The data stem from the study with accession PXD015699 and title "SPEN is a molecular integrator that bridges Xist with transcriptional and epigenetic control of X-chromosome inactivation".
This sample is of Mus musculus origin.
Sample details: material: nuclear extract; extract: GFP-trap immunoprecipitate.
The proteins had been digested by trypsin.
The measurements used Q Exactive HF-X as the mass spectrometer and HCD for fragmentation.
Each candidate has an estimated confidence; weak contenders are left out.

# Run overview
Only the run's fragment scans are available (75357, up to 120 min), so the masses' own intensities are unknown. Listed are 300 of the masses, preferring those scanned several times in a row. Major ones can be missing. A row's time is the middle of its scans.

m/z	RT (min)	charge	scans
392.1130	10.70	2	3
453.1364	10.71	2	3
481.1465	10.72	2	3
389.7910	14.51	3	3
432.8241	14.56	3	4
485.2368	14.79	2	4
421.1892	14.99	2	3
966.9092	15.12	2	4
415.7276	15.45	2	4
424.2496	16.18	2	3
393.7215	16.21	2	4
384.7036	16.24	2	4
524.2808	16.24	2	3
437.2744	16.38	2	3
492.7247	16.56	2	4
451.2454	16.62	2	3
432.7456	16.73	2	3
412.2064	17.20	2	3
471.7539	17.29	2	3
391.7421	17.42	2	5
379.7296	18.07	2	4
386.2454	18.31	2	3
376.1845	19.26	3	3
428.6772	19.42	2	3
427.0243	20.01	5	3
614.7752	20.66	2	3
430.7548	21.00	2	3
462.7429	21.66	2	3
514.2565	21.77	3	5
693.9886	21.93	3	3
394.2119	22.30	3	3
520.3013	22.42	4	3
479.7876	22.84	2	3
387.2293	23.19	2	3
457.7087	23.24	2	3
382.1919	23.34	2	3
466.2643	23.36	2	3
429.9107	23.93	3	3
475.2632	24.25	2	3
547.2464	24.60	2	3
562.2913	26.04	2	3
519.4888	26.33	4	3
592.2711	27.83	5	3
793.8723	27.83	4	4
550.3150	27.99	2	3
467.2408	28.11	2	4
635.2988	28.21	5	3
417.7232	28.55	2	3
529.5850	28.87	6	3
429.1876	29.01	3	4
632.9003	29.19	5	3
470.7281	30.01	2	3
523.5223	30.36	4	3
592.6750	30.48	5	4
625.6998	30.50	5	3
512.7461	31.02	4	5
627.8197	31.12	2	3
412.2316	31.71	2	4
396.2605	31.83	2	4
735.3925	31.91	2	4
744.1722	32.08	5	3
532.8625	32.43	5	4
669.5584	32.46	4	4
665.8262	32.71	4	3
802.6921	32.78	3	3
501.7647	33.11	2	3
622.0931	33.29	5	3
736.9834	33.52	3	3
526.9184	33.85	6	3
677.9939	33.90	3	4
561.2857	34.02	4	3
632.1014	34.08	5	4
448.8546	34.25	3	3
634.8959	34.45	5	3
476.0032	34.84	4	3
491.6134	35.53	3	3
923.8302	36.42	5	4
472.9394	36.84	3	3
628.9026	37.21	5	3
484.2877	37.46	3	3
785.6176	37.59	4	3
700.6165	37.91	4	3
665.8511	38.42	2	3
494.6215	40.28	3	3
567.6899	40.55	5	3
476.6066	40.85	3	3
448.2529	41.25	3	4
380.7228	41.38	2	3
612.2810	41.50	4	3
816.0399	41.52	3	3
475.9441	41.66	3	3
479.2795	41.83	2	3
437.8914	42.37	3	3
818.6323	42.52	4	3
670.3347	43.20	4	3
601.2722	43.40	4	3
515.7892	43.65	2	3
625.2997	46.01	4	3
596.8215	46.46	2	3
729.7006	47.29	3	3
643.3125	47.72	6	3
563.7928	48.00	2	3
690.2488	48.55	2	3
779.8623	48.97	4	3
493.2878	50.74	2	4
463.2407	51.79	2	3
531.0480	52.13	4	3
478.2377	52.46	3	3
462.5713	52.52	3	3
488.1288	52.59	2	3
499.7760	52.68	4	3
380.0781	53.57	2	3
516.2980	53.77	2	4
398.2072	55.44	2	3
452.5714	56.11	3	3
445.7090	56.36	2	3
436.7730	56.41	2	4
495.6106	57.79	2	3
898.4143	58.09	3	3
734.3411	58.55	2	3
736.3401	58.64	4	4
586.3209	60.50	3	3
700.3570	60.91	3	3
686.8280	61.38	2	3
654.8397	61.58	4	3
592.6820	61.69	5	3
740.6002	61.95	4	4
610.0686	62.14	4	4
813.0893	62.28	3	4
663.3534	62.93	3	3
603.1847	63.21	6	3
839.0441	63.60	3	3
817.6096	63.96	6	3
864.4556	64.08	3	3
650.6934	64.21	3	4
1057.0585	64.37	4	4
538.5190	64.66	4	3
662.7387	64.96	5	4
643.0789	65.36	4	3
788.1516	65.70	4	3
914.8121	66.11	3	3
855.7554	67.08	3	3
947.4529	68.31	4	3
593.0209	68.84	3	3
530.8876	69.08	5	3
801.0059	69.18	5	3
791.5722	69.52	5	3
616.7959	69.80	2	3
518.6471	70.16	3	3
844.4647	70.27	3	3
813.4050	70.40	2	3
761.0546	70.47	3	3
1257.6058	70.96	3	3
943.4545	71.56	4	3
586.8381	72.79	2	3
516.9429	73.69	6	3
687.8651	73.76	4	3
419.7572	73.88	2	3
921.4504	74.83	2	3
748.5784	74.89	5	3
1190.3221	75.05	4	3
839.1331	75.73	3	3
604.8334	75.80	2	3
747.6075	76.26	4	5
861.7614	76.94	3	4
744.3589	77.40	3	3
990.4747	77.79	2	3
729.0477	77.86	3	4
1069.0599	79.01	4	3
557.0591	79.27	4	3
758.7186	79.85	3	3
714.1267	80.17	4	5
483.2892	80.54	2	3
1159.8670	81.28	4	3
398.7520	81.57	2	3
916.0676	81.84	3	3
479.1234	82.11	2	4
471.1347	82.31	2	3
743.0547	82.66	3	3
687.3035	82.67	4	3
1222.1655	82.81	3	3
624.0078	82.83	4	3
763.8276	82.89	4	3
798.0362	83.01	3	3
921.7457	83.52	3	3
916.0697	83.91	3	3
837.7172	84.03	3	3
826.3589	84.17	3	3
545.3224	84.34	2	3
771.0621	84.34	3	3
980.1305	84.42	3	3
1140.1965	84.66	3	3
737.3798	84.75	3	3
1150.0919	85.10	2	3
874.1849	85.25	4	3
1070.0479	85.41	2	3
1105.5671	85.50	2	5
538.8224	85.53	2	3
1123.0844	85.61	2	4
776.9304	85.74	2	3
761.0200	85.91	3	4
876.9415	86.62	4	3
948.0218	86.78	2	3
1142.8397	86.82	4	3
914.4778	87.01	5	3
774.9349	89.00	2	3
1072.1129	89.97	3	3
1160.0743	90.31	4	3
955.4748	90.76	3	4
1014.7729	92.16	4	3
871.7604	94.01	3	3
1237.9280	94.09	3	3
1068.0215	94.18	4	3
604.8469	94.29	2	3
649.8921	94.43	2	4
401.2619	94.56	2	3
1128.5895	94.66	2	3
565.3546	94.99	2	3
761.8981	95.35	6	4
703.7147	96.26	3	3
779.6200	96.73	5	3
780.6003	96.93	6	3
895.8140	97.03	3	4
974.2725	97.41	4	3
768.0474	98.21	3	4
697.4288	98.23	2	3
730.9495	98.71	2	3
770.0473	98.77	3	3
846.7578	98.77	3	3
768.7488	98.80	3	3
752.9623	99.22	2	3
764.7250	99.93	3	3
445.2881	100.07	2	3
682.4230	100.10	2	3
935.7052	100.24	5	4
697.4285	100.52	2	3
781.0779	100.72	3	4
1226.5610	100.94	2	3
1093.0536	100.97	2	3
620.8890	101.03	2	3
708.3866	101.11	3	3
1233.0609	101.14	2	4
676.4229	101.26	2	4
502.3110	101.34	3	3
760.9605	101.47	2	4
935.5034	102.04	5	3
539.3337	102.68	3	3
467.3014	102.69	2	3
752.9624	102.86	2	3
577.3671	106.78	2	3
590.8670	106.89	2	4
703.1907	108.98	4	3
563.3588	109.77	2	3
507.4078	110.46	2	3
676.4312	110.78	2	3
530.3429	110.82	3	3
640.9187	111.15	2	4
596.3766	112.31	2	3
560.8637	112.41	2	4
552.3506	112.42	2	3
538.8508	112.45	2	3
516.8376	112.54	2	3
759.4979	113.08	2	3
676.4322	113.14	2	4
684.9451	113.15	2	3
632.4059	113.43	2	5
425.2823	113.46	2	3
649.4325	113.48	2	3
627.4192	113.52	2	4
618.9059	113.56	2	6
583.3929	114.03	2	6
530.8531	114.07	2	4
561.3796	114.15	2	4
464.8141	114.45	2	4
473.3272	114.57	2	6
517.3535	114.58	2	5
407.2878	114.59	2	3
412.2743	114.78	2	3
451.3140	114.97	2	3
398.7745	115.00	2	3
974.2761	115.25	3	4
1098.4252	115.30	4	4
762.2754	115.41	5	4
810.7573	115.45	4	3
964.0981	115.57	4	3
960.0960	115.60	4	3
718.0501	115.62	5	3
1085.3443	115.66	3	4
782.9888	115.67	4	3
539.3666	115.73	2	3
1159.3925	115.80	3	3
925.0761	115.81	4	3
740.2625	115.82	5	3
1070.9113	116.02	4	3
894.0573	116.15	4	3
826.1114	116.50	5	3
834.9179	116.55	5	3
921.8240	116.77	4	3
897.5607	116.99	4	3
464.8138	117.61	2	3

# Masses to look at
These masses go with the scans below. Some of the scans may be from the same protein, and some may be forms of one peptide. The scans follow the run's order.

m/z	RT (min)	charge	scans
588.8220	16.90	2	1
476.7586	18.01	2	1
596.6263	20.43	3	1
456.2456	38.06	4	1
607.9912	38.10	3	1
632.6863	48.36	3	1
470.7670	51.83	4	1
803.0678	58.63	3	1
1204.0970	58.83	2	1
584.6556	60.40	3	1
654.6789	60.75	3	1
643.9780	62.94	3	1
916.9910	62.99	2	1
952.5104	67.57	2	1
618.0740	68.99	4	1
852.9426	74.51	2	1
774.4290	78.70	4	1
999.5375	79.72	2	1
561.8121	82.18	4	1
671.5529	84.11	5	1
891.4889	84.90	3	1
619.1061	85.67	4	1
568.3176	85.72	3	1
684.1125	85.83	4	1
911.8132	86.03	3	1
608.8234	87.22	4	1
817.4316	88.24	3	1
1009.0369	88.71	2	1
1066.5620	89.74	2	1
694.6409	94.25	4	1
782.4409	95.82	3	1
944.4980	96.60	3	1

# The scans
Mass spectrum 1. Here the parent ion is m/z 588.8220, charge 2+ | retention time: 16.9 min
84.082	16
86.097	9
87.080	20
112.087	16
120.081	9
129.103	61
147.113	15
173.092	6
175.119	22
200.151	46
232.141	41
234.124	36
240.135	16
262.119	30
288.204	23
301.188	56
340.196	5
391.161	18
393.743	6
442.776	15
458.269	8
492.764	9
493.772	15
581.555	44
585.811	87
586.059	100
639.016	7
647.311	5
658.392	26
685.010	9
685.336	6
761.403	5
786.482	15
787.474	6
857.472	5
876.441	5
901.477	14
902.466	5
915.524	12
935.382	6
Identified fragments:
mz,ion
147.113,y(1) +K
301.188,y(3) +PG
658.392,y(7)
786.482,y(8) +K
393.743,y(8)(2+)
915.524,y(9) +E
458.269,y(9)(2+)
262.119,b(2) +NF
391.161,b(3) +E
647.311,b(6) +KGA
129.103,y(1)-H2O
234.124,a(2)
84.082,imm(K-NH3)
120.081,imm(F)
Best match: NFEKGATKPGK [0.99]
From: Pumilio homolog 3 (Pum3, Q8BKS9)

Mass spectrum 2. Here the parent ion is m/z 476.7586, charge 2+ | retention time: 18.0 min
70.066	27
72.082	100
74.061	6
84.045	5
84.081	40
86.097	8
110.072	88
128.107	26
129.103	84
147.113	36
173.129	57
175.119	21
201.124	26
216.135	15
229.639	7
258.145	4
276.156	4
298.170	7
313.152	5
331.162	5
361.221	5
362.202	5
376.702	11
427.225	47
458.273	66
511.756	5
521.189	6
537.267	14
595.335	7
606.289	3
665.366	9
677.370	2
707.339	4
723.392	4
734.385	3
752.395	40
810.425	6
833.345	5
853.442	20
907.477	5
Identified fragments:
mz,ion
147.113,y(1) +K
276.156,y(2) +E
537.267,y(4) +NF
665.366,y(5) +K
752.395,y(6) +S
376.702,y(6)(2+)
853.442,y(7) +T
427.225,y(7)(2+)
201.124,b(2) +VT
129.103,y(1)-H2O
258.145,y(2)-H2O
734.385,y(6)-H2O
173.129,a(2)
216.135,int. SK
72.082,imm(V)
74.061,imm(T)
84.045,imm(E-H2O)
84.081,imm(K-NH3)
Best match: VTSKNFEK [0.99]
From: Pumilio homolog 3 (Pum3, Q8BKS9)

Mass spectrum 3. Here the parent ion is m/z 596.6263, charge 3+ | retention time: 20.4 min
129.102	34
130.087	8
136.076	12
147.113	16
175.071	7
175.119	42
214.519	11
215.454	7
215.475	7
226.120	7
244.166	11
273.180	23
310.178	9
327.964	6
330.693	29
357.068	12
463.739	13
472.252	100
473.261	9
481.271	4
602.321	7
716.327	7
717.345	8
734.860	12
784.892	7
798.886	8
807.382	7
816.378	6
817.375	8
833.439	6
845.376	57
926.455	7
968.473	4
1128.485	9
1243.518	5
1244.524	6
Identified fragments:
mz,ion
175.119,y(1) +R
273.180,y(4)(2+) +RTI
330.693,y(5)(2+) +D
472.252,y(8)(2+) +PGE
175.071,b(2) +SS
716.327,b(7)
845.376,b(8) +E
1128.485,b(11) +PGE
1243.518,b(12) +D
807.382,b(15)(2+) +RTI
463.739,y(8)-NH3(2+)
734.860,y(13)-NH3(2+)
798.886,y(14)-NH3(2+)
817.375,a(8)
1244.524,b(12) 13C
Best match: SSQGREAEPGEDRTIR [0.90]
From: N-alpha-acetyltransferase 30 (Naa30, Q8CES0)

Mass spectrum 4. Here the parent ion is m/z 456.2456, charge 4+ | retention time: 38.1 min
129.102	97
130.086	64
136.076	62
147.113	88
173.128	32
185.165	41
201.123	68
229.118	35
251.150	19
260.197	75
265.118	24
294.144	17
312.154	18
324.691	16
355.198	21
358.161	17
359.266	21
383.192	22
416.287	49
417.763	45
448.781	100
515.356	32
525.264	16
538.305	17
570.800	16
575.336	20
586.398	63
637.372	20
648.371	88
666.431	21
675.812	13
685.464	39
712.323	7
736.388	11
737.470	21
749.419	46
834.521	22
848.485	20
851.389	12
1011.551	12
Identified fragments:
mz,ion
147.113,y(1) +K
260.197,y(2) +L
359.266,y(3) +V
666.431,y(6) +GHL
737.470,y(7) +A
834.521,y(8) +P
417.763,y(8)(2+)
851.389,b(8)
675.812,b(13)(2+)
129.102,y(1)-H2O
130.086,y(1)-NH3
Best match: DGELHVAEHPAGHLVLK [0.99]
From: Pumilio homolog 3 (Pum3, Q8BKS9)
Further peaks fit a co-eluting peptide: VEEYVTPEKFK (3+, m/z 456.91): b(2) 229.118, b(3) 358.161, y(5) 648.371, y(6) 749.419, y(7) 848.485, y(8) 1011.551

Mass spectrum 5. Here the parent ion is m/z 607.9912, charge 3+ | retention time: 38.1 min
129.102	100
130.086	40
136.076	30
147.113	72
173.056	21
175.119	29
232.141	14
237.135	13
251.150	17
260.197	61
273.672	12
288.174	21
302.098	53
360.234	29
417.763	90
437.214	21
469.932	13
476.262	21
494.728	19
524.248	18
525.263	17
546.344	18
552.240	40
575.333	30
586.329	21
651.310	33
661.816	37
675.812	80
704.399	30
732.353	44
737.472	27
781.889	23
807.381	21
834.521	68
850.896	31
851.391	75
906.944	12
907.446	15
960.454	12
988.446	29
The same neutral mass as scan 4, in a different charge state and at about the same time. The peaks in common include that scan's b(8), b(13)(2+), y(1), y(2), y(7), y(8) and y(8)(2+).
Identified fragments:
mz,ion
147.113,y(1) +K
260.197,y(2) +L
737.472,y(7)
834.521,y(8) +P
417.763,y(8)(2+)
586.329,y(11)(2+) +AEH
704.399,y(13)(2+) +HV
173.056,b(2) +DG
302.098,b(3) +E
552.240,b(5) +LH
651.310,b(6) +V
851.391,b(8) +AE
988.446,b(9) +H
494.728,b(9)(2+)
675.812,b(13)(2+)
732.353,b(14)(2+) +L
781.889,b(15)(2+) +V
129.102,y(1)-H2O
130.086,y(1)-NH3
524.248,a(5)
960.454,a(9)
237.135,int. HV
251.150,int. LH
437.214,int. GELH
476.262,int. PAGHL
575.333,int. PAGHLV
Best match: DGELHVAEHPAGHLVLK [0.99]
From: Pumilio homolog 3 (Pum3, Q8BKS9)

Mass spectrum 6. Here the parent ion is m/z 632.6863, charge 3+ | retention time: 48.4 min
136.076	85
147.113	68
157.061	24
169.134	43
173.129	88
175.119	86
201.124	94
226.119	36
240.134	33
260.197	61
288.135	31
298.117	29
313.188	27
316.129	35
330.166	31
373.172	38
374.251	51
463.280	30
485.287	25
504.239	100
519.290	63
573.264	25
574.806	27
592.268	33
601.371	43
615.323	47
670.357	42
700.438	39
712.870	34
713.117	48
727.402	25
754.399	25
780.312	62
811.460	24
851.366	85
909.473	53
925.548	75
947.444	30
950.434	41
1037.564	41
Identified fragments:
mz,ion
175.119,y(1) +R
601.371,y(5)
700.438,y(6) +V
925.548,y(8) +PQ
463.280,y(8)(2+)
754.399,y(13)(2+)
811.460,y(7)-NH3
313.188,int. SKP
136.076,imm(Y)
Best match: KFLM(+15.99)YGSKPQVAEIIR [0.90]
From: Pumilio homolog 3 (Pum3, Q8BKS9)

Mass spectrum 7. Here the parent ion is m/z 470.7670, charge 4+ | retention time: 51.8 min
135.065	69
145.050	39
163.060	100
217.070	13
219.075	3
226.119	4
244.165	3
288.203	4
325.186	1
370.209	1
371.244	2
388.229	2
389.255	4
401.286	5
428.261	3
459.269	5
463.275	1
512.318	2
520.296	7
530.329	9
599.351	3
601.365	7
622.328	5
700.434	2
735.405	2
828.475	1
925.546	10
Compared with scan 6, the neutral mass is about 16.00 Da lighter. Recurring here: that scan's y(5), y(6), y(8) and y(8)(2+).
Identified fragments:
mz,ion
288.203,y(2) +IR
401.286,y(3) +I
530.329,y(4) +E
601.365,y(5) +A
700.434,y(6) +V
925.546,y(8) +PQ
463.275,y(8)(2+)
599.351,y(11)(2+) +GSK
389.255,b(3) +KFL
520.296,b(4) +M
512.318,y(4)-H2O
371.244,b(3)-H2O
Best match: KFLMYGSKPQVAEIIR [0.99]
From: Pumilio homolog 3 (Pum3, Q8BKS9)

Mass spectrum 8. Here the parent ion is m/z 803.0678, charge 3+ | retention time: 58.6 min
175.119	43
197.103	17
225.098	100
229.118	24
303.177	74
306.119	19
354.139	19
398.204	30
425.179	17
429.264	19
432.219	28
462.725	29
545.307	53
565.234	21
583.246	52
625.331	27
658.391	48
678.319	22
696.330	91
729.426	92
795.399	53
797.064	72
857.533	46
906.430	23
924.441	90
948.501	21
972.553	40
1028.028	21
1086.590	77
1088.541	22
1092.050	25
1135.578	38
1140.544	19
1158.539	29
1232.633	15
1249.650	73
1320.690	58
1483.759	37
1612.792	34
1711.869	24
Identified fragments:
mz,ion
175.119,y(1) +R
303.177,y(2) +Q
432.219,y(3) +E
545.307,y(4) +L
658.391,y(5) +I
729.426,y(6) +A
429.264,y(7)(2+) +K
972.553,y(8) +D
1086.590,y(9) +N
1249.650,y(10) +Y
625.331,y(10)(2+)
1320.690,y(11) +A
1483.759,y(12) +Y
1612.792,y(13) +E
1711.869,y(14) +V
948.501,y(16)(2+) +AI
1092.050,y(19)(2+) +EAS
1135.578,y(20)(2+) +S
225.098,b(2) +HS
354.139,b(3) +E
425.179,b(4) +A
583.246,b(6) +SA
696.330,b(7) +I
795.399,b(8) +V
398.204,b(8)(2+)
924.441,b(9) +E
462.725,b(9)(2+)
1158.539,b(11) +YA
1232.633,y(10)-NH3
565.234,b(6)-H2O
678.319,b(7)-H2O
906.430,b(9)-H2O
1140.544,b(11)-H2O
197.103,a(2)
797.064,precursor-H2O(3+)
229.118,int. VE
Best match: HSEASAIVEYAYNDKAILEQR [0.99]
From: Pumilio homolog 3 (Pum3, Q8BKS9)

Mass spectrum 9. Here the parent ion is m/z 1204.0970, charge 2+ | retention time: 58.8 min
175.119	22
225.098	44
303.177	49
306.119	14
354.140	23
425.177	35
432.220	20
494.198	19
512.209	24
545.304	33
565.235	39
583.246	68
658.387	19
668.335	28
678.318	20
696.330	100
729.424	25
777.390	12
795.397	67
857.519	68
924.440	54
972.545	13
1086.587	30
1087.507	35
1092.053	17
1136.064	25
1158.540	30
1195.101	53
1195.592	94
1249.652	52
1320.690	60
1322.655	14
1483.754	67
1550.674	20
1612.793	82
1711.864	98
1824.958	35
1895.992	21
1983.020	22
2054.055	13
Same neutral mass as scan 8, in a different charge state and at about the same time. The peaks in common include that scan's y(8), y(9), y(10), y(11), y(12), y(13), y(14) and y(19)(2+).
Identified fragments:
mz,ion
175.119,y(1) +R
303.177,y(2) +Q
432.220,y(3) +E
545.304,y(4) +L
658.387,y(5) +I
729.424,y(6) +A
857.519,y(7) +K
972.545,y(8) +D
1086.587,y(9) +N
1249.652,y(10) +Y
1320.690,y(11) +A
1483.754,y(12) +Y
1612.793,y(13) +E
1711.864,y(14) +V
1824.958,y(15) +I
1895.992,y(16) +A
1983.020,y(17) +S
2054.055,y(18) +A
1092.053,y(19)(2+) +E
225.098,b(2) +HS
354.140,b(3) +E
425.177,b(4) +A
512.209,b(5) +S
583.246,b(6) +A
696.330,b(7) +I
795.397,b(8) +V
924.440,b(9) +E
1087.507,b(10) +Y
1158.540,b(11) +A
1550.674,b(14) +YND
494.198,b(5)-H2O
565.235,b(6)-H2O
678.318,b(7)-H2O
777.390,b(8)-H2O
668.335,a(7)
1195.101,precursor-H2O(2+)
1195.592,precursor-NH3(2+)
Best match: HSEASAIVEYAYNDKAILEQR [0.99]
From: Pumilio homolog 3 (Pum3, Q8BKS9)

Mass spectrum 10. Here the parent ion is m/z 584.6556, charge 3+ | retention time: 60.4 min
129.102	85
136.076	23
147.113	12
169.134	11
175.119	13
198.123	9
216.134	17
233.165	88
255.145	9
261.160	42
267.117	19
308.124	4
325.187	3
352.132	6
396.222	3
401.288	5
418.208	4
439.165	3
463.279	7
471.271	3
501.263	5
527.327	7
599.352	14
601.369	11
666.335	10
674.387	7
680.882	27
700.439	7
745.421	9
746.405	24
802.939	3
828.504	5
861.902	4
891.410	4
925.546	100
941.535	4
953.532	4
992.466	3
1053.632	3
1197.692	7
Compared with scan 7, the neutral mass is about 128.09 Da lighter. The peaks in common include that scan's y(3), y(5), y(6), y(8), y(8)(2+) and y(11)(2+). Moved by the same mass: that scan's b(3) to 261.160 (b(2) here).
Identified fragments:
mz,ion
175.119,y(1) +R
401.288,y(3) +II
601.369,y(5) +AE
700.439,y(6) +V
828.504,y(7) +Q
925.546,y(8) +P
463.279,y(8)(2+)
1053.632,y(9) +K
527.327,y(9)(2+)
1197.692,y(11) +GS
599.352,y(11)(2+)
680.882,y(12)(2+) +Y
746.405,y(13)(2+) +M
802.939,y(14)(2+) +L
261.160,b(2) +FL
233.165,a(2)
198.123,int. SK-H2O
216.134,int. SK
308.124,int. YGS
325.187,int. PQV
352.132,int. MYG
396.222,int. PQVA
439.165,int. MYGS
136.076,imm(Y)
Best match: FLMYGSKPQVAEIIR [0.99]
From: Pumilio homolog 3 (Pum3, Q8BKS9)

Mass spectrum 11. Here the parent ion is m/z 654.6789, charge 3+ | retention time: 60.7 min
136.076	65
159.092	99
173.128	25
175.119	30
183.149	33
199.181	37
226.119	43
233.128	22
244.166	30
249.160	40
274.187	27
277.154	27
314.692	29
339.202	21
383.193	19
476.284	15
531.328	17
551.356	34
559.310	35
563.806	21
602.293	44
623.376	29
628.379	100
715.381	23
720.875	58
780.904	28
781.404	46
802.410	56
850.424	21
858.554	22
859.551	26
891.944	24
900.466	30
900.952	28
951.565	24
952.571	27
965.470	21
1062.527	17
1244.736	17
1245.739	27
Identified fragments:
mz,ion
175.119,y(1) +R
602.293,y(4) +YTY
715.381,y(5) +I
802.410,y(6) +S
965.470,y(7) +Y
1062.527,y(8) +P
199.181,a(2)
136.076,imm(Y)
Best match: LITKDLSEPYSIYTYR [0.90]
From: N-alpha-acetyltransferase 30 (Naa30, Q8CES0)

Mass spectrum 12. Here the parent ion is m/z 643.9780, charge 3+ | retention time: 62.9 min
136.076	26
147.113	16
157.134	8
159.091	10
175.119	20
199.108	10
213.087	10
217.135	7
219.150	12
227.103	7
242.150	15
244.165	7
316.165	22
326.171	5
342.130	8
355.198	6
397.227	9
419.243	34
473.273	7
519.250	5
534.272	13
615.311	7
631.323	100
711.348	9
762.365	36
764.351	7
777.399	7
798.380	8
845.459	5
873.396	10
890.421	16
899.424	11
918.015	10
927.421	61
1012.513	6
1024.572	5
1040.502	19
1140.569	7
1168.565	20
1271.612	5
Identified fragments:
mz,ion
175.119,y(1) +R
534.272,y(4) +DIM
631.323,y(5) +P
316.165,y(5)(2+)
762.365,y(6) +M
890.421,y(7) +Q
419.243,b(3) +YVR
711.348,b(5) +YE
798.380,b(6) +S
927.421,b(7) +E
1040.502,b(8) +L
1168.565,b(9) +Q
873.396,y(7)-NH3
899.424,a(7)
1012.513,a(8)
1140.569,a(9)
213.087,int. PD
242.150,int. LQ
326.171,int. PDI
136.076,imm(Y)
Best match: YVRYESELQMPDIMR [0.99]
From: N-alpha-acetyltransferase 30 (Naa30, Q8CES0)

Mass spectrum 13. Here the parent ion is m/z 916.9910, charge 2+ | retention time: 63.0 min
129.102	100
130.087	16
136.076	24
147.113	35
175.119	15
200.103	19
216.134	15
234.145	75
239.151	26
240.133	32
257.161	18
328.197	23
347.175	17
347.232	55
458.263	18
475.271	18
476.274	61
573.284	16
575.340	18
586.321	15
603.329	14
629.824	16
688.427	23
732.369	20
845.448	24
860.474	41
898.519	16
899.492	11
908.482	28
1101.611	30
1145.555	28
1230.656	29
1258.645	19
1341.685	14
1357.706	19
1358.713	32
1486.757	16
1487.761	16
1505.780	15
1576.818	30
Identified fragments:
mz,ion
147.113,y(1) +K
234.145,y(2) +S
347.232,y(3) +L
476.274,y(4) +E
575.340,y(5) +V
688.427,y(6) +L
860.474,y(8) +GD
1101.611,y(10) +LQ
1230.656,y(11) +E
1358.713,y(12) +Q
1505.780,y(13) +F
1576.818,y(14) +A
257.161,b(2) +KQ
328.197,b(3) +A
475.271,b(4) +F
603.329,b(5) +Q
732.369,b(6) +E
845.448,b(7) +L
1145.555,b(10) +QGD
573.284,b(10)(2+)
1258.645,b(11) +L
629.824,b(11)(2+)
1357.706,b(12) +V
1486.757,b(13) +E
129.102,y(1)-H2O
130.087,y(1)-NH3
216.134,y(2)-H2O
458.263,y(4)-H2O
1341.685,y(12)-NH3
1487.761,y(13)-H2O
239.151,b(2)-H2O
240.133,b(2)-NH3
908.482,precursor-NH3(2+)
200.103,int. QA
Best match: KQAFQELQGDLVELSK [0.99]
From: Pumilio homolog 3 (Pum3, Q8BKS9)

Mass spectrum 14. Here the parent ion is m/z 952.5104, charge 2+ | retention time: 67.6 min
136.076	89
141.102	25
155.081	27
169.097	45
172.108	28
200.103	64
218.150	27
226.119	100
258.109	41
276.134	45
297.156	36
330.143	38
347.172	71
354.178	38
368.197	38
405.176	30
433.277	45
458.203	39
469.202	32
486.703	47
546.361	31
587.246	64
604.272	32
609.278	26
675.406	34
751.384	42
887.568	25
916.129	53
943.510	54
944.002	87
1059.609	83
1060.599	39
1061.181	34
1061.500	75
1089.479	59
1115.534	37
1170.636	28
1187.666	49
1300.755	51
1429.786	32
Identified fragments:
mz,ion
218.150,y(2) +AK
433.277,y(4) +SK
546.361,y(5) +L
675.406,y(6) +E
1059.609,y(10)
1187.666,y(11) +Q
1300.755,y(12) +L
1429.786,y(13) +E
200.103,b(2) +QA
347.172,b(3) +F
604.272,b(5) +QE
1170.636,y(11)-NH3
330.143,b(3)-NH3
458.203,b(4)-NH3
587.246,b(5)-NH3
172.108,a(2)
943.510,precursor-H2O(2+)
944.002,precursor-NH3(2+)
258.109,int. QE
276.134,int. FQ
405.176,int. FQE
Best match: QAFQELQGDLVELSKAK [0.99]
From: Pumilio homolog 3 (Pum3, Q8BKS9)

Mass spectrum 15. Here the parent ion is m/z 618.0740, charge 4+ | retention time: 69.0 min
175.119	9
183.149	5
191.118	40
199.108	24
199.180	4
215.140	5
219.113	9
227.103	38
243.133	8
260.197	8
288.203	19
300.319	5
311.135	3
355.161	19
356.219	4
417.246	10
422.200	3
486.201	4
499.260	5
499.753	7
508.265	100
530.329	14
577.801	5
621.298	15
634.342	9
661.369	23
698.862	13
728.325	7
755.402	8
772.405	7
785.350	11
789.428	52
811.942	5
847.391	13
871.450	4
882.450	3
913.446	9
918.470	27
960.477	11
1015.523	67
Identified fragments:
mz,ion
728.325,y(7)
785.350,y(8) +G
913.446,y(9) +K
577.801,y(11)(2+) +LQ
634.342,y(12)(2+) +L
698.862,y(13)(2+) +E
755.402,y(14)(2+) +I
811.942,y(15)(2+) +L
621.298,b(6)
847.391,b(8) +PE
960.477,b(9) +L
Best match: DPAHTVPELIELLQKGDGNAHSK [0.90]
From: Pumilio homolog 3 (Pum3, Q8BKS9)
Further peaks fit a co-eluting peptide: AFPEQMLELR (2+, m/z 617.32): y(1) 175.119, b(2) 219.113, y(2) 288.203, y(3) 417.246, y(4) 530.329, y(5) 661.369, y(6) 789.428, y(7) 918.470, y(8) 1015.523

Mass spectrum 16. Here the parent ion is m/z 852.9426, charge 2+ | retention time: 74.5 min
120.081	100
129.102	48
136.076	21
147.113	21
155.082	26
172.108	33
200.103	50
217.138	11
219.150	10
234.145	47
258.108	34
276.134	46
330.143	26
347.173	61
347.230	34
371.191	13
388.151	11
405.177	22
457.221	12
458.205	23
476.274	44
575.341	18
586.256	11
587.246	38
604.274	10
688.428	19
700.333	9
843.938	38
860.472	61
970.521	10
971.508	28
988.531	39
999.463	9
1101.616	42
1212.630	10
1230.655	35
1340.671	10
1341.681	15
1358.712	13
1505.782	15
Compared with scan 13, the neutral mass is about 128.10 Da lighter. The peaks in common include scan 13's y(4), y(5), y(6), y(8), y(10), y(11), y(12) and y(13). Shifted by that mass: that scan's b(3) to 200.103 (b(2) here), b(4) to 347.173 (b(3) here), b(6) to 604.274 (b(5) here).
Identified fragments:
mz,ion
147.113,y(1) +K
234.145,y(2) +S
347.230,y(3) +L
476.274,y(4) +E
575.341,y(5) +V
688.428,y(6) +L
860.472,y(8) +GD
988.531,y(9) +Q
1101.616,y(10) +L
1230.655,y(11) +E
1358.712,y(12) +Q
1505.782,y(13) +F
200.103,b(2) +QA
347.173,b(3) +F
604.274,b(5) +QE
129.102,y(1)-H2O
970.521,y(9)-H2O
971.508,y(9)-NH3
1341.681,y(12)-NH3
330.143,b(3)-NH3
457.221,b(4)-H2O
458.205,b(4)-NH3
586.256,b(5)-H2O
587.246,b(5)-NH3
700.333,b(6)-NH3
999.463,b(9)-H2O
172.108,a(2)
843.938,precursor-H2O(2+)
258.108,int. QE
276.134,int. FQ
371.191,int. QEL
405.177,int. FQE
120.081,imm(F)
Best match: QAFQELQGDLVELSK [0.99]
From: Pumilio homolog 3 (Pum3, Q8BKS9)

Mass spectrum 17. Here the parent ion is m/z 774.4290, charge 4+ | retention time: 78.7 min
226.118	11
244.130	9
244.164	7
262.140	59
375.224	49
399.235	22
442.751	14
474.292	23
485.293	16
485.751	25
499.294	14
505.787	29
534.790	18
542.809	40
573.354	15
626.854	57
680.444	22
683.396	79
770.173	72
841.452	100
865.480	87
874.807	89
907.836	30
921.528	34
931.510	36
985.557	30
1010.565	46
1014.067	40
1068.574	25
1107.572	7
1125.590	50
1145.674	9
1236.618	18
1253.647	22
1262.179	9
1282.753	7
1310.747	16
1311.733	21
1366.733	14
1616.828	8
Identified fragments:
mz,ion
262.140,y(2) +DK
375.224,y(3) +L
474.292,y(4) +V
931.510,y(8)
1068.574,y(9) +H
534.790,y(9)(2+)
1125.590,y(10) +G
1253.647,y(11) +Q
1366.733,y(12) +L
1616.828,y(14) +SY
399.235,b(6)(2+)
442.751,b(7)(2+) +S
499.294,b(8)(2+) +I
542.809,b(9)(2+) +S
626.854,b(11)(2+) +PA
683.396,b(12)(2+) +L
921.528,b(16)(2+)
985.557,b(17)(2+) +Q
1014.067,b(18)(2+) +G
841.452,b(22)(3+)
244.130,y(2)-H2O
1107.572,y(10)-H2O
1236.618,y(11)-NH3
1262.179,y(23)-NH3(2+)
770.173,precursor-NH3(4+)
Best match: RRELLESISPALLSYLQGHTQEVVLDK [0.99]
From: Pumilio homolog 3 (Pum3, Q8BKS9)

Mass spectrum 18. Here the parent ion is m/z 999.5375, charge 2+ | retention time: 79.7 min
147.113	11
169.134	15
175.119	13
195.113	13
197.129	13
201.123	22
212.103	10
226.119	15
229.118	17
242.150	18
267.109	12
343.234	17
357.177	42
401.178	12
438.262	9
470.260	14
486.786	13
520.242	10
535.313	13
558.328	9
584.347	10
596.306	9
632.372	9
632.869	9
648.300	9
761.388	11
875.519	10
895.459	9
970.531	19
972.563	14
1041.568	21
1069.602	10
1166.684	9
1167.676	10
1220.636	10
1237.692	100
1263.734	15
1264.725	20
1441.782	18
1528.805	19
Identified fragments:
mz,ion
147.113,y(1) +K
343.234,y(3) +PV
558.328,y(5) +SQ
970.531,y(9)
1041.568,y(10) +A
1237.692,y(12) +PV
1441.782,y(14) +GF
1528.805,y(15) +S
229.118,b(2) +DL
357.177,b(3) +Q
470.260,b(4) +L
761.388,b(7) +SGF
596.306,b(6)-H2O
201.123,a(2)
169.134,int. PV-CO
197.129,int. PV
226.119,int. QP
242.150,int. LQ
Best match: DLQLSGFPVAGNLQSQPVK [0.99]
From: Vasculin (Gpbp1, Q6NXH3)

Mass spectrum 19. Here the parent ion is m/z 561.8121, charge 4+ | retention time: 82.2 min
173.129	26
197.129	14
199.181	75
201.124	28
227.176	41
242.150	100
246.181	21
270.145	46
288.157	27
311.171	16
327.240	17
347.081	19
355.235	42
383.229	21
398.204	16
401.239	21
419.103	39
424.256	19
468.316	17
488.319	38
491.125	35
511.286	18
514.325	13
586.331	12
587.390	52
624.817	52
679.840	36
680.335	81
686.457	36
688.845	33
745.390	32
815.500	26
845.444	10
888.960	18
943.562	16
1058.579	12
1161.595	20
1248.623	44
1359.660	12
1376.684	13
Identified fragments:
mz,ion
246.181,y(2) +VK
488.319,y(4) +NK
587.390,y(5) +V
686.457,y(6) +V
815.500,y(7) +E
943.562,y(8) +Q
1058.579,y(9) +D
1161.595,y(10) +C
1248.623,y(11) +S
624.817,y(11)(2+)
1376.684,y(12) +Q
688.845,y(12)(2+)
745.390,y(13)(2+) +L
845.444,y(15)(2+) +SL
888.960,y(16)(2+) +S
242.150,b(3) +GAI
355.235,b(4) +I
468.316,b(5) +L
1359.660,y(12)-NH3
679.840,y(12)-H2O(2+)
680.335,y(12)-NH3(2+)
327.240,a(4)
173.129,int. LS-CO
199.181,int. II-CO
201.124,int. LS
227.176,int. II
270.145,int. LSS-H2O
288.157,int. LSS
401.239,int. ILSS
Best match: GAIILSSLLQSCDQEVVNKVK [0.99]
From: Pumilio homolog 3 (Pum3, Q8BKS9)

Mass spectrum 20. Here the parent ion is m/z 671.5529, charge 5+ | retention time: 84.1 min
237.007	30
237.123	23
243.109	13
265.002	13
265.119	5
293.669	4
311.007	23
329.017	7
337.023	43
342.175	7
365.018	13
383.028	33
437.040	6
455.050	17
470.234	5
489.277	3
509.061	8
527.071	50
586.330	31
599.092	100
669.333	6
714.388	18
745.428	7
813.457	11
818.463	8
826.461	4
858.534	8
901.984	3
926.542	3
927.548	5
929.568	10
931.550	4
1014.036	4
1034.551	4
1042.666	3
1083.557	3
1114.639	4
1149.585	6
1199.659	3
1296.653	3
Identified fragments:
mz,ion
818.463,y(7)
931.550,y(8) +I
1034.551,y(9) +C
1149.585,y(10) +D
1296.653,y(11) +F
265.119,b(2) +TY
901.984,b(16)(2+)
237.123,a(2)
Best match: TYVEKVANGQYSHLVLLAAFDCIDDTKLVK [0.60]
From: Pumilio homolog 3 (Pum3, Q8BKS9), if the peptide is right

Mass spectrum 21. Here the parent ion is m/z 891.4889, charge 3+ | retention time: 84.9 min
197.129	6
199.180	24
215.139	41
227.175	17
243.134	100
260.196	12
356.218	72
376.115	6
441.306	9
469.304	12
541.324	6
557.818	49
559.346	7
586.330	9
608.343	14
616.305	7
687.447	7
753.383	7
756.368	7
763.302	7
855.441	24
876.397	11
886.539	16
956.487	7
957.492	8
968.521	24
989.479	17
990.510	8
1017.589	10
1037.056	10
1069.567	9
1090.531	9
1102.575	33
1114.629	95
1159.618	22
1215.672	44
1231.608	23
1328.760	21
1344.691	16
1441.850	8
Identified fragments:
mz,ion
260.196,y(2) +IK
559.346,y(5) +EAV
687.447,y(6) +K
886.539,y(8) +AQ
1017.589,y(9) +M
1114.629,y(10) +P
557.818,y(10)(2+)
1215.672,y(11) +T
608.343,y(11)(2+)
1328.760,y(12) +L
1441.850,y(13) +I
1037.056,y(18)(2+)
1102.575,y(19)(2+) +M
243.134,b(2) +LE
356.218,b(3) +L
469.304,b(4) +I
1231.608,b(10)
616.305,b(10)(2+)
1344.691,b(11) +I
215.139,a(2)
441.306,a(4)
199.180,int. LI-CO
227.175,int. LI
376.115,int. MDE
Best match: LELIMDEMKQILTPMAQKEAVIK [0.99]
From: Pumilio homolog 3 (Pum3, Q8BKS9)

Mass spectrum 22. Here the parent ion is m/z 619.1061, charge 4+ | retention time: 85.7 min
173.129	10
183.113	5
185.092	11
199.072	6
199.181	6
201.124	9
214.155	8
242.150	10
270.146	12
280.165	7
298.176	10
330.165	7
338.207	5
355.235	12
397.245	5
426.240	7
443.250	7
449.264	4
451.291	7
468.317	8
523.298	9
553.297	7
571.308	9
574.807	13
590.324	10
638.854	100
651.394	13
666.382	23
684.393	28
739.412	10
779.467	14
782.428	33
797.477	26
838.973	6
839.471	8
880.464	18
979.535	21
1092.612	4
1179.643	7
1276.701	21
Identified fragments:
mz,ion
523.298,y(4)
651.394,y(5) +K
880.464,y(7) +ND
979.535,y(8) +V
1092.612,y(9) +I
1179.643,y(10) +S
590.324,y(10)(2+)
1276.701,y(11) +P
638.854,y(11)(2+)
426.240,y(11)(3+)
782.428,y(14)(2+) +SSL
838.973,y(15)(2+) +I
242.150,b(2) +QI
355.235,b(3) +I
468.317,b(4) +I
684.393,b(6) +SE
797.477,b(7) +I
338.207,b(3)-NH3
451.291,b(4)-NH3
666.382,b(6)-H2O
779.467,b(7)-H2O
214.155,a(2)
173.129,int. IS-CO
183.113,int. IS-H2O
185.092,int. PS
201.124,int. IS
280.165,int. SLP-H2O
298.176,int. SLP
330.165,int. ISE
397.245,int. PSIV
443.250,int. IISE
839.471,y(15)(2+) 13C
Best match: QIIISEIISSLPSIVNDKYGRK [0.99]
From: Pumilio homolog 3 (Pum3, Q8BKS9)

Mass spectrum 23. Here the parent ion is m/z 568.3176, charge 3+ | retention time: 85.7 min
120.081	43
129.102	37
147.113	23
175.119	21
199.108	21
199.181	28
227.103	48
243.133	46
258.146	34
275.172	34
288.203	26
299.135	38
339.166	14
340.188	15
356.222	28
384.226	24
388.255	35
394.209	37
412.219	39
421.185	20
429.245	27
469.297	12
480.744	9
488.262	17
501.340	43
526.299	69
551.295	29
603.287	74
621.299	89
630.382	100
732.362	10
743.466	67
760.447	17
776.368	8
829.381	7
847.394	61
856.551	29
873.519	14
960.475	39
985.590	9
Against scan 15, the neutral mass is about 766.34 Da lighter. The peaks in common include that scan's b(6), b(8) and b(9). Moved by the same mass: scan 15's y(9) to 147.113 (y(1) here).
Identified fragments:
mz,ion
147.113,y(1) +K
275.172,y(2) +Q
388.255,y(3) +L
501.340,y(4) +L
630.382,y(5) +E
743.466,y(6) +I
856.551,y(7) +L
985.590,y(8) +E
421.185,b(4)
621.299,b(6) +TV
847.394,b(8) +PE
960.475,b(9) +L
480.744,b(9)(2+)
129.102,y(1)-H2O
258.146,y(2)-NH3
603.287,b(6)-H2O
829.381,b(8)-H2O
199.108,int. PE-CO
227.103,int. PE
243.133,int. EL
340.188,int. PEL
Best match: DPAHTVPELIELLQK [0.99]
From: Pumilio homolog 3 (Pum3, Q8BKS9)

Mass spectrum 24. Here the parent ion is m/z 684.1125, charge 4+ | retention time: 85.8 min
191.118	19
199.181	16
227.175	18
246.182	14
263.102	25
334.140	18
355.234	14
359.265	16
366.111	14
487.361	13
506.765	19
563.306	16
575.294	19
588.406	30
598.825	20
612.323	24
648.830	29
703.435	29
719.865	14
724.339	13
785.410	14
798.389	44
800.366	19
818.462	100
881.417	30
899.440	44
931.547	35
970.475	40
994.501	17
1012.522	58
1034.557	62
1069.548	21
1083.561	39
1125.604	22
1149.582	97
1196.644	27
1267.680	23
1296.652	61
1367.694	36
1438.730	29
Identified fragments:
mz,ion
246.182,y(2) +VK
359.265,y(3) +L
487.361,y(4) +K
588.406,y(5) +T
703.435,y(6) +D
818.462,y(7) +D
931.547,y(8) +I
1034.557,y(9) +C
1149.582,y(10) +D
575.294,y(10)(2+)
1296.652,y(11) +F
648.830,y(11)(2+)
1367.694,y(12) +A
1438.730,y(13) +A
719.865,y(13)(2+)
1196.644,y(21)(2+)
970.475,b(9)
1069.548,b(10) +V
199.181,int. LL-CO
227.175,int. LL
263.102,int. FD
334.140,int. AFD
366.111,int. FDC
Best match: VANGQYSHLVLLAAFDCIDDTKLVK [0.99]
From: Pumilio homolog 3 (Pum3, Q8BKS9)

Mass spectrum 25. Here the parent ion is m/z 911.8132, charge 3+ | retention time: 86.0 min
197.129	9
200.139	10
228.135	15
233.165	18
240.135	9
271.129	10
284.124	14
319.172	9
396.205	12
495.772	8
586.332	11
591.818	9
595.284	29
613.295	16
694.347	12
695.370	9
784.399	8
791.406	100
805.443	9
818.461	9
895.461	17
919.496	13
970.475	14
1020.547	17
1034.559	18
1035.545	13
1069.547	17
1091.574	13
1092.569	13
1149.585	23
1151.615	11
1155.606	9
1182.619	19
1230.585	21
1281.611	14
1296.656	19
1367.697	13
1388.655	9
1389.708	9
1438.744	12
Same neutral mass as scan 24, at another charge and at about the same time. Recurring here: that scan's b(9), b(10), y(7), y(9), y(10), y(11), y(12) and y(13).
Identified fragments:
mz,ion
818.461,y(7)
1034.559,y(9) +CI
1149.585,y(10) +D
1296.656,y(11) +F
1367.697,y(12) +A
1438.744,y(13) +A
970.475,b(9)
1069.547,b(10) +V
1182.619,b(11) +L
591.818,b(11)(2+)
Best match: VANGQYSHLVLLAAFDCIDDTKLVK [0.90]
From: Pumilio homolog 3 (Pum3, Q8BKS9)

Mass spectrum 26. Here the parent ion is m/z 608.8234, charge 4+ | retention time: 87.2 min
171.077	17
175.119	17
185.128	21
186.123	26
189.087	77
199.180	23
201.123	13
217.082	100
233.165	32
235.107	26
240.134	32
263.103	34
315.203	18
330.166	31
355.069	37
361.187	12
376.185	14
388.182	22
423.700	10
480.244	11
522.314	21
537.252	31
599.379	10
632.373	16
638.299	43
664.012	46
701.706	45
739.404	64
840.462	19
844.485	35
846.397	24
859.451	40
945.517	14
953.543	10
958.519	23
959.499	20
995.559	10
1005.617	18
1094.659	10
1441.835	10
Identified fragments:
mz,ion
175.119,y(1) +R
537.252,y(5)
638.299,y(6) +T
388.182,y(7)(2+) +H
846.397,y(8) +A
423.700,y(8)(2+)
480.244,y(9)(2+) +L
664.012,y(18)(3+)
701.706,y(19)(3+) +I
739.404,y(20)(3+) +L
217.082,b(2) +SE
330.166,b(3) +L
189.087,a(2)
185.128,int. AI
Best match: SELIEAIREAVVYLAHTHD(-18.01)GAR [0.35]
From: Pumilio homolog 3 (Pum3, Q8BKS9), if the peptide is right

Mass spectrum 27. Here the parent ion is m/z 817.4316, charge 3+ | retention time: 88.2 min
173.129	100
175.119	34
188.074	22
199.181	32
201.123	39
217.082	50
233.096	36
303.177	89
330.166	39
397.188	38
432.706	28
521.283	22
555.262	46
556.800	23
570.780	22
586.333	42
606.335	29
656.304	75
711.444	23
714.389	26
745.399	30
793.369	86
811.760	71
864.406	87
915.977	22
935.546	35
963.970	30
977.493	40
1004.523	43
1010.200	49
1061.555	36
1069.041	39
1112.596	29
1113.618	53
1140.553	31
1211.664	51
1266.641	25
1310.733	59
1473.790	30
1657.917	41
Identified fragments:
mz,ion
175.119,y(1) +R
303.177,y(3) +GA
555.262,y(5) +HD
656.304,y(6) +T
793.369,y(7) +H
397.188,y(7)(2+)
864.406,y(8) +A
432.706,y(8)(2+)
977.493,y(9) +L
1140.553,y(10) +Y
570.780,y(10)(2+)
1004.523,y(18)(2+)
217.082,b(2) +SE
330.166,b(3) +L
521.283,b(9)(2+)
1112.596,b(10) +A
556.800,b(10)(2+)
1211.664,b(11) +V
606.335,b(11)(2+)
1310.733,b(12) +V
1473.790,b(13) +Y
1657.917,b(15) +LA
811.760,precursor-NH3(3+)
Best match: SELIEAIREAVVYLAHTHDGAR [0.99]
From: Pumilio homolog 3 (Pum3, Q8BKS9)

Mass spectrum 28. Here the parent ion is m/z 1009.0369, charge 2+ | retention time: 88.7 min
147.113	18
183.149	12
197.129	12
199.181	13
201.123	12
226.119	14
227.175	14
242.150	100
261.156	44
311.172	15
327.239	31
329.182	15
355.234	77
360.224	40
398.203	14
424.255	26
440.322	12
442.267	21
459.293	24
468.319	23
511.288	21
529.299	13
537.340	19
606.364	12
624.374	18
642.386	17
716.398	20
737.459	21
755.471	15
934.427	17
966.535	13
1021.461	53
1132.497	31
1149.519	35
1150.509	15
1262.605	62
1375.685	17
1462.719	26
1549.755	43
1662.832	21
Compared with scan 19, the neutral mass is about 227.16 Da lighter. Shared peaks include scan 19's b(3), b(4) and b(5). Moved by the same mass: scan 19's y(4) to 261.156 (y(2) here), y(5) to 360.224 (y(3) here), y(6) to 459.293 (y(4) here), y(8) to 716.398 (y(6) here), y(10) to 934.427 (y(8) here).
Identified fragments:
mz,ion
147.113,y(1) +K
261.156,y(2) +N
360.224,y(3) +V
459.293,y(4) +V
716.398,y(6) +QE
934.427,y(8) +CD
1021.461,y(9) +S
1149.519,y(10) +Q
1262.605,y(11) +L
1375.685,y(12) +L
1462.719,y(13) +S
1549.755,y(14) +S
1662.832,y(15) +L
242.150,b(3) +GAI
355.234,b(4) +I
468.319,b(5) +L
642.386,b(7) +SS
755.471,b(8) +L
442.267,y(4)-NH3
1132.497,y(10)-NH3
537.340,b(6)-H2O
624.374,b(7)-H2O
737.459,b(8)-H2O
327.239,a(4)
440.322,a(5)
199.181,int. II-CO
201.123,int. LS
227.175,int. II
311.172,int. LQS-H2O
329.182,int. LQS
Best match: GAIILSSLLQSCDQEVVNK [0.99]
From: Pumilio homolog 3 (Pum3, Q8BKS9)

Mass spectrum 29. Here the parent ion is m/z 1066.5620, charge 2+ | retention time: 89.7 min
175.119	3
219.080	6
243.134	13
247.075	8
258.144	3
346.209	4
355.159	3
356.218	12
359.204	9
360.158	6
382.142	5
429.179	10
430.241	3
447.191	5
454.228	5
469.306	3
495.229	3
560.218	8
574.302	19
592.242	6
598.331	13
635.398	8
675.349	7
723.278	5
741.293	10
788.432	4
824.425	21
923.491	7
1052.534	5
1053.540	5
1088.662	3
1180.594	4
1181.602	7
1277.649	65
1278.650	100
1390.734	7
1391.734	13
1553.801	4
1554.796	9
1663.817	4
Against scan 21, this peptide measures about 540.34 Da lighter. The peaks in common include that scan's b(2), b(3) and b(4). Shifted by that mass: scan 21's y(8) to 346.209 (y(3) here), y(10) to 574.302 (y(5) here), y(11) to 675.349 (y(6) here), y(12) to 788.432 (y(7) here).
Identified fragments:
mz,ion
346.209,y(3) +AQK
574.302,y(5) +PM
675.349,y(6) +T
788.432,y(7) +L
1663.817,y(14)
243.134,b(2) +LE
356.218,b(3) +L
469.306,b(4) +I
258.144,y(2)-NH3
Best match: LELIMDEMKQILTPMAQK [0.90]
From: Pumilio homolog 3 (Pum3, Q8BKS9)
Further peaks fit a co-eluting peptide: DMISMYLPGAEVPEPAAPSR (2+, m/z 1066.02): y(1) 175.119, b(2) 247.075, y(3) 359.204, b(3) 360.158, y(4) 430.241, b(4) 447.191, y(6) 598.331, b(6) 741.293, y(8) 824.425, y(9) 923.491, y(10) 1052.534, y(12) 1180.594, y(13) 1277.649, y(14) 1390.734, y(15) 1553.801

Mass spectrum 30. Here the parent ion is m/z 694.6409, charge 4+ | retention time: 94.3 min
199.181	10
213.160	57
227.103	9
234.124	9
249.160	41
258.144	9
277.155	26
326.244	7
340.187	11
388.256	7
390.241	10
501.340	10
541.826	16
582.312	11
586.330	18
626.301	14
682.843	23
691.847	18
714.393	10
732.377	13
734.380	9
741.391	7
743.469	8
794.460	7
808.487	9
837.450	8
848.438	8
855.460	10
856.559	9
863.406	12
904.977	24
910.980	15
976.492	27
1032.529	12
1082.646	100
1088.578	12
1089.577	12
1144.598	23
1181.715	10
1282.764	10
Against scan 23, the neutral mass is about 1072.60 Da heavier. Shared peaks include scan 23's y(3), y(4), y(6) and y(7).
Identified fragments:
mz,ion
388.256,y(3) +LQK
501.340,y(4) +L
743.469,y(6) +IE
856.559,y(7) +L
1082.646,y(9) +PE
541.826,y(9)(2+)
1181.715,y(10) +V
1282.764,y(11) +T
794.460,y(14)(2+) +PAH
213.160,b(2) +VL
326.244,b(3) +L
258.144,y(2)-NH3
340.187,int. PEL
390.241,int. LLY
582.312,int. PELIE
Best match: VLLYLMSPRDPAHTVPELIELLQK [0.90]
From: Pumilio homolog 3 (Pum3, Q8BKS9)

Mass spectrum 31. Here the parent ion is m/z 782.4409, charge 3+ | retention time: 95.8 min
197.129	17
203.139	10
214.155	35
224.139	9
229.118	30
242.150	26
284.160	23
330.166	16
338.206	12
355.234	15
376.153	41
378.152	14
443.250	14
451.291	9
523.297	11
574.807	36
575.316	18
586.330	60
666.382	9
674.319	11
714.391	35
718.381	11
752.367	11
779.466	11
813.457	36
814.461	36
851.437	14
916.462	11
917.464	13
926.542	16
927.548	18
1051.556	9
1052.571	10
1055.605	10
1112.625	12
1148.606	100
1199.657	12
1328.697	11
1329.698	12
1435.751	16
Compared with scan 22, this peptide measures about 128.09 Da lighter. Shared peaks include that scan's b(2) and b(3). Shifted by that mass: scan 22's y(5) to 523.297 (y(4) here), y(7) to 752.367 (y(6) here), y(8) to 851.437 (y(7) here), y(10) to 1051.556 (y(9) here), y(11) to 1148.606 (y(10) here).
Identified fragments:
mz,ion
523.297,y(4)
752.367,y(6) +ND
851.437,y(7) +V
1051.556,y(9) +SI
1148.606,y(10) +P
574.807,y(10)(2+)
1435.751,y(13) +SSL
718.381,y(13)(2+)
242.150,b(2) +QI
355.234,b(3) +I
224.139,b(2)-H2O
338.206,b(3)-NH3
451.291,b(4)-NH3
666.382,b(6)-H2O
779.466,b(7)-H2O
214.155,a(2)
330.166,int. ISE
443.250,int. IISE
Best match: QIIISEIISSLPSIVNDKYGR [0.90]
From: Pumilio homolog 3 (Pum3, Q8BKS9)

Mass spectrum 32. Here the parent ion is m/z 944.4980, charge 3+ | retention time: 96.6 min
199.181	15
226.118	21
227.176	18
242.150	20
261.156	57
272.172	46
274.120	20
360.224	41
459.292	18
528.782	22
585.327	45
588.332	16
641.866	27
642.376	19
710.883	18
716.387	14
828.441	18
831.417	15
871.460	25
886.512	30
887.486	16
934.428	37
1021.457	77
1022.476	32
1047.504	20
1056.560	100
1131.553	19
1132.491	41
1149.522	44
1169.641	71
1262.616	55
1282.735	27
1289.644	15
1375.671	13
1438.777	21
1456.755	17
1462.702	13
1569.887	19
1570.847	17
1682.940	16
Relative to scan 28, this peptide measures about 814.41 Da heavier. Recurring here: that scan's y(4), y(6), y(8), y(9), y(10), y(11), y(12) and y(13). Shifted by that mass: that scan's b(3) to 1056.560 (b(10) here), b(4) to 1169.641 (b(11) here), b(5) to 1282.735 (b(12) here), b(8) to 1569.887 (b(15) here).
Identified fragments:
mz,ion
261.156,y(2) +NK
360.224,y(3) +V
459.292,y(4) +V
588.332,y(5) +E
716.387,y(6) +Q
831.417,y(7) +D
934.428,y(8) +C
1021.457,y(9) +S
1149.522,y(10) +Q
1262.616,y(11) +L
1375.671,y(12) +L
1462.702,y(13) +S
274.120,b(2) +SW
1056.560,b(10)
528.782,b(10)(2+)
1169.641,b(11) +I
585.327,b(11)(2+)
1282.735,b(12) +L
641.866,b(12)(2+)
1569.887,b(15) +SSL
1682.940,b(16) +L
1132.491,y(10)-NH3
1438.777,b(14)-H2O
199.181,int. II-CO
227.176,int. II
242.150,int. LQ
Best match: SWASINRGAIILSSLLQSCDQEVVNK [0.99]
From: Pumilio homolog 3 (Pum3, Q8BKS9)

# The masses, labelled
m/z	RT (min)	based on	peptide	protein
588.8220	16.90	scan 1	NFEKGATKPGK	Pum3
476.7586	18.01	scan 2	VTSKNFEK	Pum3
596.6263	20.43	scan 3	SSQGREAEPGEDRTIR	Naa30
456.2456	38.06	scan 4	DGELHVAEHPAGHLVLK	Pum3
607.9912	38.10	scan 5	DGELHVAEHPAGHLVLK	Pum3
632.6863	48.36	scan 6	KFLM(+15.99)YGSKPQVAEIIR	Pum3
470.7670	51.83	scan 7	KFLMYGSKPQVAEIIR	Pum3
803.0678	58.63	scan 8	HSEASAIVEYAYNDKAILEQR	Pum3
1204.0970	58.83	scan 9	HSEASAIVEYAYNDKAILEQR	Pum3
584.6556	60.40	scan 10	FLMYGSKPQVAEIIR	Pum3
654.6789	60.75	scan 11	LITKDLSEPYSIYTYR	Naa30
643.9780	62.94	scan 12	YVRYESELQMPDIMR	Naa30
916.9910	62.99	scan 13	KQAFQELQGDLVELSK	Pum3
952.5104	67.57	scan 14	QAFQELQGDLVELSKAK	Pum3
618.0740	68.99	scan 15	DPAHTVPELIELLQKGDGNAHSK	Pum3
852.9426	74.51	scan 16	QAFQELQGDLVELSK	Pum3
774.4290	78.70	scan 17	RRELLESISPALLSYLQGHTQEVVLDK	Pum3
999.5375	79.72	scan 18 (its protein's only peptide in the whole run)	DLQLSGFPVAGNLQSQPVK	Gpbp1 (rests on one peptide)
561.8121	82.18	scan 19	GAIILSSLLQSCDQEVVNKVK	Pum3
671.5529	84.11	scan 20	TYVEKVANGQYSHLVLLAAFDCIDDTKLVK (uncertain)	Pum3, if the peptide is right
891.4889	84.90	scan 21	LELIMDEMKQILTPMAQKEAVIK	Pum3
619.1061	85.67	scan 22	QIIISEIISSLPSIVNDKYGRK	Pum3
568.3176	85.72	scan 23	DPAHTVPELIELLQK	Pum3
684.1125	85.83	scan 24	VANGQYSHLVLLAAFDCIDDTKLVK	Pum3
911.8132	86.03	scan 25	VANGQYSHLVLLAAFDCIDDTKLVK	Pum3
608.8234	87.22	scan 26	SELIEAIREAVVYLAHTHD(-18.01)GAR (only a guess)	Pum3, if the peptide is right
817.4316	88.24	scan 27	SELIEAIREAVVYLAHTHDGAR	Pum3
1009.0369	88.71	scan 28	GAIILSSLLQSCDQEVVNK	Pum3
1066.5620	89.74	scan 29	LELIMDEMKQILTPMAQK	Pum3
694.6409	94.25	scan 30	VLLYLMSPRDPAHTVPELIELLQK	Pum3
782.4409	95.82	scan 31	QIIISEIISSLPSIVNDKYGR	Pum3
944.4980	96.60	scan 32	SWASINRGAIILSSLLQSCDQEVVNK	Pum3

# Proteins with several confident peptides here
- Scans 1, 2, 4, 5, 6, 7, 8, 9, 10, 13, 14, 15, 16, 17, 19, 21, 22, 23, 24, 25, 27, 28, 29, 30, 31 and 32: 22 peptides of Pumilio homolog 3 (Pum3, Q8BKS9). These scans cover residues 47-61, 195-212, 220-235, 247-267, 301-323, 344-365, 393-471, 478-504, 542-558 and 591-618 of its 647 residues. Scans 20 and 26 may belong here too.
- Scans 3, 11 and 12: 3 peptides of N-alpha-acetyltransferase 30 (Naa30, Q8CES0). These scans cover residues 201-247 of its 364 residues.